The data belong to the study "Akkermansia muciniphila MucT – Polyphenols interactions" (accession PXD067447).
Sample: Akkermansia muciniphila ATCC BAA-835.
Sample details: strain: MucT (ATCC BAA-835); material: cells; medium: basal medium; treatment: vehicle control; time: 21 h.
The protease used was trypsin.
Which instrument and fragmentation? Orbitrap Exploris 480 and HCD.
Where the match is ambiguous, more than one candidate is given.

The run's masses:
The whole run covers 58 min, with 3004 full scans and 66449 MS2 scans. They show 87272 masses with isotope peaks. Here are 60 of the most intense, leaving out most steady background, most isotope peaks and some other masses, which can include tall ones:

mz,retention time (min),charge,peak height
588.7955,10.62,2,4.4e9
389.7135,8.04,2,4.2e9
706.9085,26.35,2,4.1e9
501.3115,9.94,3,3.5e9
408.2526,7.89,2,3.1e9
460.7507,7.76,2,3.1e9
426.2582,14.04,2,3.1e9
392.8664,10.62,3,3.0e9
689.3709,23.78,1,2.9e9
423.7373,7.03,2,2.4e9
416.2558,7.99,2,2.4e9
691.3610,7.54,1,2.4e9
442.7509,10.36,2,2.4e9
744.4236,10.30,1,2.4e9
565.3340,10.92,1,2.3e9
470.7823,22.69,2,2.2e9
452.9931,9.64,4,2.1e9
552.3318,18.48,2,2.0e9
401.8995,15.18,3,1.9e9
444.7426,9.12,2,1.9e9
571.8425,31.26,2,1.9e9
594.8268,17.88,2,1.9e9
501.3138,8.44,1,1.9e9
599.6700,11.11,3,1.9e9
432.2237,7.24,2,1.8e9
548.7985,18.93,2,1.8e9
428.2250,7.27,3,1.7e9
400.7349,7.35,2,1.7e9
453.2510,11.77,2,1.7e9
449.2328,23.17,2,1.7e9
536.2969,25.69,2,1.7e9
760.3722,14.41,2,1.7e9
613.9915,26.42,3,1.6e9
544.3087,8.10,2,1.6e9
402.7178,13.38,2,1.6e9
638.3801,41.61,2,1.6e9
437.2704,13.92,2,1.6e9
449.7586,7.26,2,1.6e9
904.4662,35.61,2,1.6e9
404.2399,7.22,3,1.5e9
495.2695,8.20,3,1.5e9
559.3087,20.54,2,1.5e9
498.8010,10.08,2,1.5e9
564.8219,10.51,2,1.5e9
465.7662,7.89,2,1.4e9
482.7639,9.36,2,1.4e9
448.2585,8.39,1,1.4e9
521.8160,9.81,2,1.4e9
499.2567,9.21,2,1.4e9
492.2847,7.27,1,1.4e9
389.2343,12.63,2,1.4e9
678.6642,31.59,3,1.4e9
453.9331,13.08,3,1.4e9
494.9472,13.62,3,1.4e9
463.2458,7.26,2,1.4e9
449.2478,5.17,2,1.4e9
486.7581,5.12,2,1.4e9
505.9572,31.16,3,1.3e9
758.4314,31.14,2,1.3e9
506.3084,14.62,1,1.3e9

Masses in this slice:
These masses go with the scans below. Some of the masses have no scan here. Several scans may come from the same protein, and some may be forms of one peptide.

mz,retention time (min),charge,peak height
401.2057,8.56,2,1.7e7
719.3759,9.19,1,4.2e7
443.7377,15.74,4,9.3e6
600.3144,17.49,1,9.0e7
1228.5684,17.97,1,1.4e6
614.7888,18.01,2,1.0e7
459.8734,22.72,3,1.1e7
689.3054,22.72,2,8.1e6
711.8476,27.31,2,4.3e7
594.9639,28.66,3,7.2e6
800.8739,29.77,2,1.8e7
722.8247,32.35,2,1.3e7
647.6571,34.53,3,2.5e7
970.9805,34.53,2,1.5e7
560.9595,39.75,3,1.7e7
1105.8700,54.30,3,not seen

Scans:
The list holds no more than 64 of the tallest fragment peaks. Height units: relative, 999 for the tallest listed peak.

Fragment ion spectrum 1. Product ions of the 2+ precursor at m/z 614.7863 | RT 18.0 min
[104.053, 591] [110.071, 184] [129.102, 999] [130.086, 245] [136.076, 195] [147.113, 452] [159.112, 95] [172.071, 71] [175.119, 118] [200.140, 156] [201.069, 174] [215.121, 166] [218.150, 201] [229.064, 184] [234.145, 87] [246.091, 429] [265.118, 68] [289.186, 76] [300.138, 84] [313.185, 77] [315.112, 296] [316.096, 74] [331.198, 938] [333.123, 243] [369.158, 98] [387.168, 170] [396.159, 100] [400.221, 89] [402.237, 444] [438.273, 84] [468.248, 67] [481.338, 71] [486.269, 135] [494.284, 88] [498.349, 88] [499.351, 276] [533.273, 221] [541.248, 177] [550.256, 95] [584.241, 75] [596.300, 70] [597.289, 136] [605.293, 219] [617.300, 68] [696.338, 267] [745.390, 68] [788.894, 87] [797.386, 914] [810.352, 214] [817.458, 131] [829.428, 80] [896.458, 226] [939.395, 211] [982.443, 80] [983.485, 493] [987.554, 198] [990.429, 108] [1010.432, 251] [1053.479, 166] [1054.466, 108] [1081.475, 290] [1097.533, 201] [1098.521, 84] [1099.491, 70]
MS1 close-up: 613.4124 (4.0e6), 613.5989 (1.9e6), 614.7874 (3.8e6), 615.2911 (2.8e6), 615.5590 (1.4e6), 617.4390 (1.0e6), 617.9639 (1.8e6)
Top candidate: MNSVTYMAPSK (90%)
Marked peaks: 104.053 [immonium M] | 129.102 [y1-H2O] | 130.086 [y1-NH3] | 136.076 [immonium Y] | 147.113 [y1] | 229.064 [b2-NH3] | 234.145 [y2] | 246.091 [b2] | 265.118 [TY internal] | 300.138 [MAP internal] | 313.185 [y3-H2O] | 315.112 [b3-H2O] | 316.096 [b3-NH3] | 331.198 [y3] | 333.123 [b3] | 387.168 [MAPS internal] | 396.159 [TYM internal] | 402.237 [y4] | 533.273 [y5] | 696.338 [y6] | 797.386 [y7] | 896.458 [y8] | 983.485 [y9] | 1097.533 [y10]

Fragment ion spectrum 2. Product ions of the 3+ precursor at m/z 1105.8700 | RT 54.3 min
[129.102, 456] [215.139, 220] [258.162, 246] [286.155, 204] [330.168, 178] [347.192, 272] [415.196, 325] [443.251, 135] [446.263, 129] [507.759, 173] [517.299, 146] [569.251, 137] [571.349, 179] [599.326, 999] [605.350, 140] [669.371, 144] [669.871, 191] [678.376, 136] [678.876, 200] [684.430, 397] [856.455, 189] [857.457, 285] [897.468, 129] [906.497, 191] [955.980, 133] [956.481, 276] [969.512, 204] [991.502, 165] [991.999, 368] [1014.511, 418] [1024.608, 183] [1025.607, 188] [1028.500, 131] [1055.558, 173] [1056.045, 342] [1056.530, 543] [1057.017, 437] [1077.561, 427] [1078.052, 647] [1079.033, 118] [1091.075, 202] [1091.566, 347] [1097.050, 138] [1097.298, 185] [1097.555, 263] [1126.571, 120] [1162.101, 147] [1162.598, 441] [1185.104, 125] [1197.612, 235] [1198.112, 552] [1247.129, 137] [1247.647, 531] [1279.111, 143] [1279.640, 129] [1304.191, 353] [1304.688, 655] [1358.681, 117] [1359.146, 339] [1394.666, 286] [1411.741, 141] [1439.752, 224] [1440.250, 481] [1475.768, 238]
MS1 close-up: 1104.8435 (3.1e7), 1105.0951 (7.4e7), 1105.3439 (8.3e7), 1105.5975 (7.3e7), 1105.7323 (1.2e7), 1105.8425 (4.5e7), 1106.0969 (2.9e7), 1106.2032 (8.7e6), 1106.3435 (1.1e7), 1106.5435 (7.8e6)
Top candidate: unknown

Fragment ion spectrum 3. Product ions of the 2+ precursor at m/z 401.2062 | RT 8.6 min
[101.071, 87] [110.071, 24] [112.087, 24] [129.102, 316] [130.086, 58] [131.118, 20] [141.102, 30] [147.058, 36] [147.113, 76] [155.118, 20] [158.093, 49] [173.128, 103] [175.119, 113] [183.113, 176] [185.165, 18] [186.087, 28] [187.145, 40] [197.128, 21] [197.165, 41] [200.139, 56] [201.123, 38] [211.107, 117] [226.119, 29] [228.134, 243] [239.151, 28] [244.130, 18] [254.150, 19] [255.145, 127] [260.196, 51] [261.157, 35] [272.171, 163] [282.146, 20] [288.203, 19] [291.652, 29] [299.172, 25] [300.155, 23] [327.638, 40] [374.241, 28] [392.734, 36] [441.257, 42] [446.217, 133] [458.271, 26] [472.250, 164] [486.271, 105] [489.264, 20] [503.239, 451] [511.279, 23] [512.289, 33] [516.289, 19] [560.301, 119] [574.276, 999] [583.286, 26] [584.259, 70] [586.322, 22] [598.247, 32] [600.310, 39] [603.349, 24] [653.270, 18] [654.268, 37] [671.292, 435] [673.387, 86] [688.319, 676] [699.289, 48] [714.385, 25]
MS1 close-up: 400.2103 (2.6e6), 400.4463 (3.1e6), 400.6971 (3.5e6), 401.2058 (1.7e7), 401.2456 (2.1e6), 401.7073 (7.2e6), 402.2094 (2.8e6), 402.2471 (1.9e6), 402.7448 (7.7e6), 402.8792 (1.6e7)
Top candidate: LNAGC(pam)PR (90%)
Marked peaks: 112.087 [immonium R-NH3] | 158.093 [y1-NH3] | 175.119 [y1] | 186.087 [NA internal] | 200.139 [a2] | 211.107 [b2-NH3] | 228.134 [b2] | 255.145 [y2-NH3] | 272.171 [y2] | 282.146 [b3-NH3] | 299.172 [b3] | 446.217 [y3] | 503.239 [y4] | 574.276 [y5] | 671.292 [y6-NH3] | 688.319 [y6]

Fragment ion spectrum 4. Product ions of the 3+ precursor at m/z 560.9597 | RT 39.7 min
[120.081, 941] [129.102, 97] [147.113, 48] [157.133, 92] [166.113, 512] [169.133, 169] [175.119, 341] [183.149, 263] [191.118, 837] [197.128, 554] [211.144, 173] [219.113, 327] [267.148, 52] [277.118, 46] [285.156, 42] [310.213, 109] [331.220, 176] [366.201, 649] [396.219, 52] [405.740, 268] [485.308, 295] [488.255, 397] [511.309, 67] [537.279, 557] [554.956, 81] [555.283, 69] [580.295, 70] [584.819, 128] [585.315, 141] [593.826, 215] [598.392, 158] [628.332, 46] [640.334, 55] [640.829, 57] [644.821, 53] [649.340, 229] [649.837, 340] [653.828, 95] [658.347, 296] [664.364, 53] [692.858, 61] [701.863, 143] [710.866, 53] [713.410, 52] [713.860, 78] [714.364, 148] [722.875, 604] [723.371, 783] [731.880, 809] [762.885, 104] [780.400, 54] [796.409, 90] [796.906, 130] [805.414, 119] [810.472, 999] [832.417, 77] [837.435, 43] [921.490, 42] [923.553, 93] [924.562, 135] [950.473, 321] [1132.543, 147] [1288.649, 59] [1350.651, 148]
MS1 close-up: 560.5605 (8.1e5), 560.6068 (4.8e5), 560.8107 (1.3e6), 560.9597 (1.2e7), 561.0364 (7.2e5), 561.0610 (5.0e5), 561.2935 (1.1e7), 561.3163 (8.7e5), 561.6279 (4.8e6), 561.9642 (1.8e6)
Top candidate: AFFEAIRDWVDRR (99%)
Marked peaks: 120.081 [immonium F] | 166.113 [y2²⁺] | 175.119 [y1] | 191.118 [a2] | 219.113 [b2] | 277.118 [FE internal] | 331.220 [y2] | 366.201 [y5²⁺] | 488.255 [y11³⁺] | 537.279 [y12³⁺] | 554.956 [precursor-H2O³⁺] | 555.283 [precursor-NH3³⁺] | 584.819 [y9-H2O²⁺] | 585.315 [y9-NH3²⁺] | 593.826 [y9²⁺] | 649.340 [y10-H2O²⁺] | 649.837 [y10-NH3²⁺] | 658.347 [y10²⁺] | 714.364 [y5-NH3] | 722.875 [y11-H2O²⁺] | 723.371 [y11-NH3²⁺] | 731.880 [y11²⁺] | 796.409 [y12-H2O²⁺] | 796.906 [y12-NH3²⁺] | 805.414 [y12²⁺] | 950.473 [b8] | 1350.651 [b11]

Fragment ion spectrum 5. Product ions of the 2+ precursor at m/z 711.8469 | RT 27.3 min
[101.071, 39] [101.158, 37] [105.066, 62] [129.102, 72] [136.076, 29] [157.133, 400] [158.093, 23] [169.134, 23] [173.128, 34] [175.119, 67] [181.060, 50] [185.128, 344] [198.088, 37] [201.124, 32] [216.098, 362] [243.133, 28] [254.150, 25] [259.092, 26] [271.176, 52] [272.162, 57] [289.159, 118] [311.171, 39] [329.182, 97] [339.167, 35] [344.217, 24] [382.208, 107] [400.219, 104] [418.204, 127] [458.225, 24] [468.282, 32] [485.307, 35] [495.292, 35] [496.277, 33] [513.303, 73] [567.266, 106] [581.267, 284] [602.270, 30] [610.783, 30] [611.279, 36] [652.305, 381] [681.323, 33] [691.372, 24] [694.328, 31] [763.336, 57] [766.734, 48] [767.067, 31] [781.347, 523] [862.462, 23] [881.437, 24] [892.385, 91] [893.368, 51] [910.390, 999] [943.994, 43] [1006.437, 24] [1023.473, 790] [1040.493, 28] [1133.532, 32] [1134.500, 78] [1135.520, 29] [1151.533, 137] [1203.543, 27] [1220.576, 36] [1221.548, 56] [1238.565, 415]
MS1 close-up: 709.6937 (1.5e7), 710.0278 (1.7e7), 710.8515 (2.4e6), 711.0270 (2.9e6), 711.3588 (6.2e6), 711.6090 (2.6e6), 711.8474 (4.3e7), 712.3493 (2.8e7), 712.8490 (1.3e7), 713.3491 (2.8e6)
Top candidate: ALSQLEEAYENR (99%)
Marked peaks: 101.071 [immonium Q] | 136.076 [immonium Y] | 157.133 [a2] | 158.093 [y1-NH3] | 173.128 [LS-CO internal] | 175.119 [y1] | 185.128 [b2] | 198.088 [SQ-H2O internal] | 201.124 [LS internal] | 216.098 [SQ internal] | 243.133 [LE internal] | 254.150 [b3-H2O] | 259.092 [EE internal] | 272.162 [b3] | 289.159 [y2] | 311.171 [LSQ-H2O internal] | 329.182 [LSQ internal] | 382.208 [b4-H2O] | 400.219 [b4] | 418.204 [y3] | 458.225 [SQLE internal] | 485.307 [a5] | 495.292 [b5-H2O] | 496.277 [b5-NH3] | 513.303 [b5] | 567.266 [y9-H2O²⁺] | 581.267 [y4] | 610.783 [y10-H2O²⁺] | 611.279 [y10-NH3²⁺] | 652.305 [y5] | 763.336 [y6-H2O] | 781.347 [y6] | 892.385 [y7-H2O] | 893.368 [y7-NH3] | 910.390 [y7] | 1023.473 [y8] | 1133.532 [y9-H2O] | 1134.500 [y9-NH3] | 1151.533 [y9] | 1221.548 [y10-NH3] | 1238.565 [y10]

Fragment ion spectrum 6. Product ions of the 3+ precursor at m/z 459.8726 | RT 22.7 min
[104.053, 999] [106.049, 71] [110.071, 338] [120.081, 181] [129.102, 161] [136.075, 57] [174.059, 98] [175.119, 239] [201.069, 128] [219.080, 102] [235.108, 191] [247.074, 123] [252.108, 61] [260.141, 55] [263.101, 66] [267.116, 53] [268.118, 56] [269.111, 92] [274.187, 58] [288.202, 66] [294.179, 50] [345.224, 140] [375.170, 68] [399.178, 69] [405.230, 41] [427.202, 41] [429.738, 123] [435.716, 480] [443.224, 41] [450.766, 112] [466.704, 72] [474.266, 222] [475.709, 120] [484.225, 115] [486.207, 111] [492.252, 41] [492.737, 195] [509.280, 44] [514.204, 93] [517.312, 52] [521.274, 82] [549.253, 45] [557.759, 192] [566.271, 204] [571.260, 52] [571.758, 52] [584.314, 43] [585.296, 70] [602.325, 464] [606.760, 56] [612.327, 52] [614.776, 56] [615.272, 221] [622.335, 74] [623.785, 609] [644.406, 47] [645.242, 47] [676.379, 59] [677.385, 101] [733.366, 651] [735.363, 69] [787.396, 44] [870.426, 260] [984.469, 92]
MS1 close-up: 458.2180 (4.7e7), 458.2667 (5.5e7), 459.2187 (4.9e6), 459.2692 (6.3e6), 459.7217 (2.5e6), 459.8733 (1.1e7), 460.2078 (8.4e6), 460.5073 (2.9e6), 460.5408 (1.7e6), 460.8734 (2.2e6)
Top candidate: MDFNHMQEAVR (99%)
Marked peaks: 104.053 [immonium M] | 110.071 [immonium H] | 120.081 [immonium F] | 175.119 [y1] | 219.080 [a2] | 235.108 [DF-CO internal] | 247.074 [b2] | 252.108 [NH internal] | 263.101 [DF internal] | 274.187 [y2] | 345.224 [y3] | 399.178 [FNH internal] | 427.202 [y7-NH3²⁺] | 435.716 [y7²⁺] | 474.266 [y4] | 484.225 [y8-NH3²⁺] | 492.737 [y8²⁺] | 514.204 [DFNH internal] | 557.759 [y9-NH3²⁺] | 566.271 [y9²⁺] | 584.314 [y5-H2O] | 585.296 [y5-NH3] | 602.325 [y5] | 614.776 [y10-H2O²⁺] | 615.272 [y10-NH3²⁺] | 623.785 [y10²⁺] | 645.242 [b5] | 733.366 [y6] | 870.426 [y7] | 984.469 [y8]

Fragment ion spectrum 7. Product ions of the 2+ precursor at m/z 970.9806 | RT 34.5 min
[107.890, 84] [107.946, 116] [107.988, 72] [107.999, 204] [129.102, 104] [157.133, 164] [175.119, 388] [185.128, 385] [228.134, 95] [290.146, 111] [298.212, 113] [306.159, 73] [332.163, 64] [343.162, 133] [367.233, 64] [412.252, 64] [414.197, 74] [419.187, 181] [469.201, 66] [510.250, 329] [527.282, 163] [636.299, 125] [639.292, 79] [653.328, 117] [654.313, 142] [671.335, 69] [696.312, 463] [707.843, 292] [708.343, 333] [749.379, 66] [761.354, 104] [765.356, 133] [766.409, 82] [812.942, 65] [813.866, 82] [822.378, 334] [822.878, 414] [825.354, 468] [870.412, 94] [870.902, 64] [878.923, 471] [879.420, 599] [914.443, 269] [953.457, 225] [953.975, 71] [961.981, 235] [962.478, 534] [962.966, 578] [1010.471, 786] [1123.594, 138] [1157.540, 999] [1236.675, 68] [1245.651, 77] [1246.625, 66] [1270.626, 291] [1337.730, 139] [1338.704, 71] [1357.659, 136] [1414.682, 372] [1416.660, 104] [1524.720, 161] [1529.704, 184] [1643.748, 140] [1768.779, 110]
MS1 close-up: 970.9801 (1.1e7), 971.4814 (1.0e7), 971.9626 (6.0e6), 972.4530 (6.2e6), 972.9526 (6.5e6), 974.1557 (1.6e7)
Top candidate: LALNDGSIFGKEGEGFMR (99%)
Marked peaks: 157.133 [a2] | 175.119 [y1] | 185.128 [b2] | 228.134 [LN internal] | 298.212 [b3] | 306.159 [y2] | 343.162 [LND internal] | 412.252 [b4] | 414.197 [ALND internal] | 510.250 [y4] | 527.282 [b5] | 639.292 [y5] | 653.328 [b7-H2O] | 654.313 [b7-NH3] | 671.335 [b7] | 696.312 [y6] | 707.843 [y13²⁺] | 708.343 [y13²⁺ isotope] | 765.356 [y14²⁺] | 766.409 [b8-H2O] | 813.866 [y15-NH3²⁺] | 822.378 [y15²⁺] | 822.878 [y15²⁺ isotope] | 825.354 [y7] | 870.412 [y16-NH3²⁺] | 878.923 [y16²⁺] | 879.420 [y16²⁺ isotope] | 914.443 [y17²⁺] | 953.457 [y8] | 961.981 [precursor-H2O²⁺] | 962.478 [precursor-H2O²⁺ isotope] | 1010.471 [y9] | 1157.540 [y10] | 1245.651 [b12] | 1270.626 [y11] | 1357.659 [y12] | 1414.682 [y13] | 1529.704 [y14] | 1643.748 [y15]
Likely co-fragmented peptide: IMSILTNYMDRADEDR, 2+, precursor 971.95. Ions: 290.146 [y2] | 332.163 [b3] | 419.187 [y3] | 761.354 [y6] | 1524.720 [b13] | 1768.779 [b15]

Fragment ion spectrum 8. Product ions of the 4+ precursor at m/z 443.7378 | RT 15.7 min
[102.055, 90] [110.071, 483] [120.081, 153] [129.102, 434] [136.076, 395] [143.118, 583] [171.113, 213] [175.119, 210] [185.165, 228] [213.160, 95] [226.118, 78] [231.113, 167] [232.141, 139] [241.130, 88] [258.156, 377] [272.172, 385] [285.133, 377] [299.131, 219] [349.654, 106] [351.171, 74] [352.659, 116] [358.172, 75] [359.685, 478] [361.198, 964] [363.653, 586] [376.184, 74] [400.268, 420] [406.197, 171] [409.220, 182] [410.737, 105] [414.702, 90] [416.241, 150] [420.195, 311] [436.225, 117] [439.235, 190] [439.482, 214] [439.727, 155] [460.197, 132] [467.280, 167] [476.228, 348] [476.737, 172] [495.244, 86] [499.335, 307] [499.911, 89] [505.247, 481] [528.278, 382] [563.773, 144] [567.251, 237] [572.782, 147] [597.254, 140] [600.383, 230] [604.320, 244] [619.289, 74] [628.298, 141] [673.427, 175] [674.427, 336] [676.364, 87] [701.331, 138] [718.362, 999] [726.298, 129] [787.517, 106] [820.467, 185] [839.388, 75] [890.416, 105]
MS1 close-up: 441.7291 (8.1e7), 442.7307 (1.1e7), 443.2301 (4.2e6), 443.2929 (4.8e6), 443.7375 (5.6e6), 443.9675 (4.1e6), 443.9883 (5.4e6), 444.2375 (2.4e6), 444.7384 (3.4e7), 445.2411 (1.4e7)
Top candidate: RC(pam)EHEILGYTVKPR (70%)
Marked peaks: 102.055 [immonium E] | 110.071 [immonium H] | 136.076 [immonium Y] | 175.119 [y1] | 272.172 [y2] | 299.131 [b4²⁺] | 361.198 [y12⁴⁺] | 363.653 [b5²⁺] | 400.268 [y3] | 410.737 [y7²⁺] | 420.195 [b6²⁺] | 439.235 [precursor-H2O⁴⁺] | 439.482 [precursor-NH3⁴⁺] | 460.197 [b3] | 467.280 [y8²⁺] | 476.737 [b7²⁺] | 499.335 [y4] | 505.247 [b8²⁺] | 597.254 [b4] | 600.383 [y5] | 628.298 [b10-H2O²⁺] | 726.298 [b5] | 820.467 [y7] | 839.388 [b6]

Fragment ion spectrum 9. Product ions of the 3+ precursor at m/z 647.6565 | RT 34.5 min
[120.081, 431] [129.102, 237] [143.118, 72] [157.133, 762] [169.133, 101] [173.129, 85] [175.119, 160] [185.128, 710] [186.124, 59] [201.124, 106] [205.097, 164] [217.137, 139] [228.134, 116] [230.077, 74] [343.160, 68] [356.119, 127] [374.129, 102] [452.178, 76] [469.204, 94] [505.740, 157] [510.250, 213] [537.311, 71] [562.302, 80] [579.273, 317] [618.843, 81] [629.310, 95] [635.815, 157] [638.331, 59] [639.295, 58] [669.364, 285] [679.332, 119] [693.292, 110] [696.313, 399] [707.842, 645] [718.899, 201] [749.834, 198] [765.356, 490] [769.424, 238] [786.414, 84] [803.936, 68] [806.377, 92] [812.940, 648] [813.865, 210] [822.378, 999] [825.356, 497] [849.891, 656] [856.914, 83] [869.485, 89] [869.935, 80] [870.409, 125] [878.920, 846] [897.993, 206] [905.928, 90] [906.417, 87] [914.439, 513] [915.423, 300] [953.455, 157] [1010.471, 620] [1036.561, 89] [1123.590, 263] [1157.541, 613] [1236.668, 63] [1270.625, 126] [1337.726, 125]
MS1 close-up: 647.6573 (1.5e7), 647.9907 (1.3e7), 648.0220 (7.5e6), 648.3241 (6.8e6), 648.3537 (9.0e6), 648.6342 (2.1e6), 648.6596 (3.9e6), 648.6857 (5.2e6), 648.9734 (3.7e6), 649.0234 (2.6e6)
The same neutral mass as scan 7, in a different charge state and at about the same time. Shared peaks include scan 7's y9, y10, y11, y13²⁺, y14²⁺, y15²⁺, y16²⁺ and y17²⁺.
Top candidate: LALNDGSIFGKEGEGFMR (99%)
Marked peaks: 120.081 [immonium F] | 157.133 [a2] | 173.129 [SI-CO internal] | 175.119 [y1] | 185.128 [b2] | 186.124 [GK internal] | 201.124 [SI internal] | 228.134 [LN internal] | 230.077 [ND internal] | 343.160 [LND internal] | 374.129 [NDGS internal] | 505.740 [y9²⁺] | 510.250 [y4] | 579.273 [y10²⁺] | 635.815 [y11²⁺] | 639.295 [y5] | 679.332 [y12²⁺] | 696.313 [y6] | 707.842 [y13²⁺] | 765.356 [y14²⁺] | 813.865 [y15-NH3²⁺] | 822.378 [y15²⁺] | 825.356 [y7] | 870.409 [y16-NH3²⁺] | 878.920 [y16²⁺] | 905.928 [y17-NH3²⁺] | 914.439 [y17²⁺] | 953.455 [y8] | 1010.471 [y9] | 1157.541 [y10] | 1270.625 [y11]
Likely co-fragmented peptide: FGISTVTISSWMKASKAK, 3+, precursor 648.02. Ions: 205.097 [b2] | 1036.561 [y9] | 1123.590 [y10] | 1236.668 [y11] | 1337.726 [y12]

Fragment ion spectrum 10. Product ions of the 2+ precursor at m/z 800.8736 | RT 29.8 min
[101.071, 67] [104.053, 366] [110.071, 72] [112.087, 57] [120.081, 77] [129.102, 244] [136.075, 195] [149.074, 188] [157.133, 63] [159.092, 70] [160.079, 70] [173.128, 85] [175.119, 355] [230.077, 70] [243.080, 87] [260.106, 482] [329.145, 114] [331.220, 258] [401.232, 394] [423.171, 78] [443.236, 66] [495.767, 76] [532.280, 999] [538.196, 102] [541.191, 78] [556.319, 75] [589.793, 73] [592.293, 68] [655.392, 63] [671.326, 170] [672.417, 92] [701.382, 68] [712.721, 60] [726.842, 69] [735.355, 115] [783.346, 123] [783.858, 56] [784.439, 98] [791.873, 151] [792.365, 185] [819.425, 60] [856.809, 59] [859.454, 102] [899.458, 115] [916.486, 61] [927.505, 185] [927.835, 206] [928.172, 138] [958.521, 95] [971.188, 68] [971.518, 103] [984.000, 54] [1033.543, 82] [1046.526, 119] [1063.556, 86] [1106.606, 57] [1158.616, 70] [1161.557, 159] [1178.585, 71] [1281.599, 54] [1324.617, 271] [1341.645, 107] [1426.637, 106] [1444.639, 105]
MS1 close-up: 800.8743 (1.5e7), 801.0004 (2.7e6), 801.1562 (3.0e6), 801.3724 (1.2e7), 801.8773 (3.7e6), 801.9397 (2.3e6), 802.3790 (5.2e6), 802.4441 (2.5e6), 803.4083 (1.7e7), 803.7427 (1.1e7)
Top candidate: MQYDFDEVIERR (99%)
Marked peaks: 101.071 [immonium Q] | 104.053 [immonium M] | 112.087 [immonium R-NH3] | 120.081 [immonium F] | 136.075 [immonium Y] | 175.119 [y1] | 243.080 [b2-NH3] | 260.106 [b2] | 331.220 [y2] | 401.232 [y6²⁺] | 423.171 [b3] | 443.236 [y3-NH3] | 532.280 [y8²⁺] | 538.196 [b4] | 541.191 [YDFD internal] | 556.319 [y4-NH3] | 589.793 [y9²⁺] | 655.392 [y5-NH3] | 671.326 [y10²⁺] | 672.417 [y5] | 726.842 [y11-NH3²⁺] | 735.355 [y11²⁺] | 784.439 [y6-NH3] | 791.873 [precursor-H2O²⁺] | 792.365 [precursor-NH3²⁺] | 899.458 [y7-NH3] | 916.486 [y7] | 1046.526 [y8-NH3] | 1063.556 [y8] | 1161.557 [y9-NH3] | 1178.585 [y9] | 1324.617 [y10-NH3] | 1341.645 [y10] | 1426.637 [b11]

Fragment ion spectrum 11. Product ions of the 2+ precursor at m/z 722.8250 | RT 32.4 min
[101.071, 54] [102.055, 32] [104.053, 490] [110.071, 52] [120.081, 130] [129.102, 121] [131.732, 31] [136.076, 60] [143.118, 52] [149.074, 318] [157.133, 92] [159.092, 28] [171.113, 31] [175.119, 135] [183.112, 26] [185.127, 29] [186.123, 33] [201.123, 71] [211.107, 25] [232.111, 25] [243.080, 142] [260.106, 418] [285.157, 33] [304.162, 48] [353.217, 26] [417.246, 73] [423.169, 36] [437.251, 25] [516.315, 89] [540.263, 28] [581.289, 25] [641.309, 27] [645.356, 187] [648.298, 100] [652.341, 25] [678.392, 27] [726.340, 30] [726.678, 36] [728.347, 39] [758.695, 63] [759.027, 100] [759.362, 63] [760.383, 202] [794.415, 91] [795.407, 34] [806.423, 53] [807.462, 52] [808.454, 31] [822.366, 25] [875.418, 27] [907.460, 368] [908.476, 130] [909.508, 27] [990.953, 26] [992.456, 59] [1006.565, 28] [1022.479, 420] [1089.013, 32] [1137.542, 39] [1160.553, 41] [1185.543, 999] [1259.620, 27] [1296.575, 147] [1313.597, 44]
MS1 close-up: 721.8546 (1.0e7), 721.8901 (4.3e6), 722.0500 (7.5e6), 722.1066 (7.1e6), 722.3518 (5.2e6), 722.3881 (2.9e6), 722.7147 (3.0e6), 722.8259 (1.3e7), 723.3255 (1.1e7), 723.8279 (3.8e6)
Against scan 10, the neutral mass is about 156.10 Da lighter. The peaks in common include that scan's b2, b3 and y1. Shifted by that mass: scan 10's y5 to 516.315 (y4 here), y7 to 760.383 (y6 here), y8 to 907.460 (y7 here), y9 to 1022.479 (y8 here), y10 to 1185.543 (y9 here).
Top candidate: MQYDFDEVIER (99%)
Marked peaks: 101.071 [immonium Q] | 102.055 [immonium E] | 104.053 [immonium M] | 120.081 [immonium F] | 136.076 [immonium Y] | 175.119 [y1] | 232.111 [a2] | 243.080 [b2-NH3] | 260.106 [b2] | 304.162 [y2] | 417.246 [y3] | 423.169 [b3] | 516.315 [y4] | 645.356 [y5] | 648.298 [y10-H2O²⁺] | 760.383 [y6] | 907.460 [y7] | 1022.479 [y8] | 1185.543 [y9] | 1296.575 [y10-NH3] | 1313.597 [y10]

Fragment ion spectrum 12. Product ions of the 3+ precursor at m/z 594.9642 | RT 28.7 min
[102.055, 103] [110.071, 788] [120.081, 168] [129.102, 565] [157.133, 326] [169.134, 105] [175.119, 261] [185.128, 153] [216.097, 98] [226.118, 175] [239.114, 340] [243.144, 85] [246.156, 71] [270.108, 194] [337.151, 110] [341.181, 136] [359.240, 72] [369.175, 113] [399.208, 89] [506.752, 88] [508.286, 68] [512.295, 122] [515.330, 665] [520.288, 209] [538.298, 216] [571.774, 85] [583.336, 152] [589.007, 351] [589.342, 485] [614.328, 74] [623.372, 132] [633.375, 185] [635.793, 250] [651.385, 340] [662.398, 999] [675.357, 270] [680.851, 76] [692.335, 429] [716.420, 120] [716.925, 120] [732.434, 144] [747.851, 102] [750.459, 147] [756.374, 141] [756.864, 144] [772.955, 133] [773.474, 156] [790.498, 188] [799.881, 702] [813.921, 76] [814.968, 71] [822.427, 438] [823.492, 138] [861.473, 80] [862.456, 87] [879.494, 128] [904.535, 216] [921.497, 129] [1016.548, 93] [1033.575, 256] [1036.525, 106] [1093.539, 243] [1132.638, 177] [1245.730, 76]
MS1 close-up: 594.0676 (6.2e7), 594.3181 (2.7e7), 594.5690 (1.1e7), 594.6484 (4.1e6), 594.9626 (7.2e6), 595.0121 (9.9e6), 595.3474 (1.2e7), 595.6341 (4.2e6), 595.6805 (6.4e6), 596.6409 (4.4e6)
Top candidate: ALSQLEEAYENRGFR (90%)
Marked peaks: 102.055 [immonium E] | 120.081 [immonium F] | 157.133 [a2] | 175.119 [y1] | 185.128 [b2] | 506.752 [y8²⁺] | 635.793 [y10²⁺] | 692.335 [y11²⁺] | 747.851 [y12-NH3²⁺] | 799.881 [y13²⁺]

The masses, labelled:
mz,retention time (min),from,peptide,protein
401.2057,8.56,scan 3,LNAGC(pam)PR,cysteine-S-conjugate beta-lyase (B2UPN3)
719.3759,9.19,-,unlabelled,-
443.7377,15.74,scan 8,RC(pam)EHEILGYTVKPR (uncertain),"cysteine-S-conjugate beta-lyase (B2UPN3), if the peptide is right"
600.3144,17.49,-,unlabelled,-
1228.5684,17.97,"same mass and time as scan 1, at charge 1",MNSVTYMAPSK,cysteine-S-conjugate beta-lyase (B2UPN3)
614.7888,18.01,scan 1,MNSVTYMAPSK,cysteine-S-conjugate beta-lyase (B2UPN3)
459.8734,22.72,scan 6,MDFNHMQEAVR,cysteine-S-conjugate beta-lyase (B2UPN3)
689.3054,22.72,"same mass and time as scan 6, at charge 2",MDFNHMQEAVR,cysteine-S-conjugate beta-lyase (B2UPN3)
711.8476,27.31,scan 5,ALSQLEEAYENR,cysteine-S-conjugate beta-lyase (B2UPN3)
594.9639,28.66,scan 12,ALSQLEEAYENRGFR,cysteine-S-conjugate beta-lyase (B2UPN3)
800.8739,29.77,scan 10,MQYDFDEVIERR,cysteine-S-conjugate beta-lyase (B2UPN3)
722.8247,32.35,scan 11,MQYDFDEVIER,cysteine-S-conjugate beta-lyase (B2UPN3)
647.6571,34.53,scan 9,LALNDGSIFGKEGEGFMR,cysteine-S-conjugate beta-lyase (B2UPN3)
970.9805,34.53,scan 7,LALNDGSIFGKEGEGFMR,cysteine-S-conjugate beta-lyase (B2UPN3)
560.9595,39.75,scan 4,AFFEAIRDWVDRR,cysteine-S-conjugate beta-lyase (B2UPN3)
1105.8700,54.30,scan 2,unlabelled,-

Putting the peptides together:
- Scans 1, 3, 4, 5, 6, 7, 9, 10, 11 and 12: 9 peptides of cysteine-S-conjugate beta-lyase (Amuc_2102, B2UPN3). These scans cover residues 1-12, 68-80, 149-159, 224-234, 350-374 and 380-394 of its 400 residues. Scan 8 may belong here too.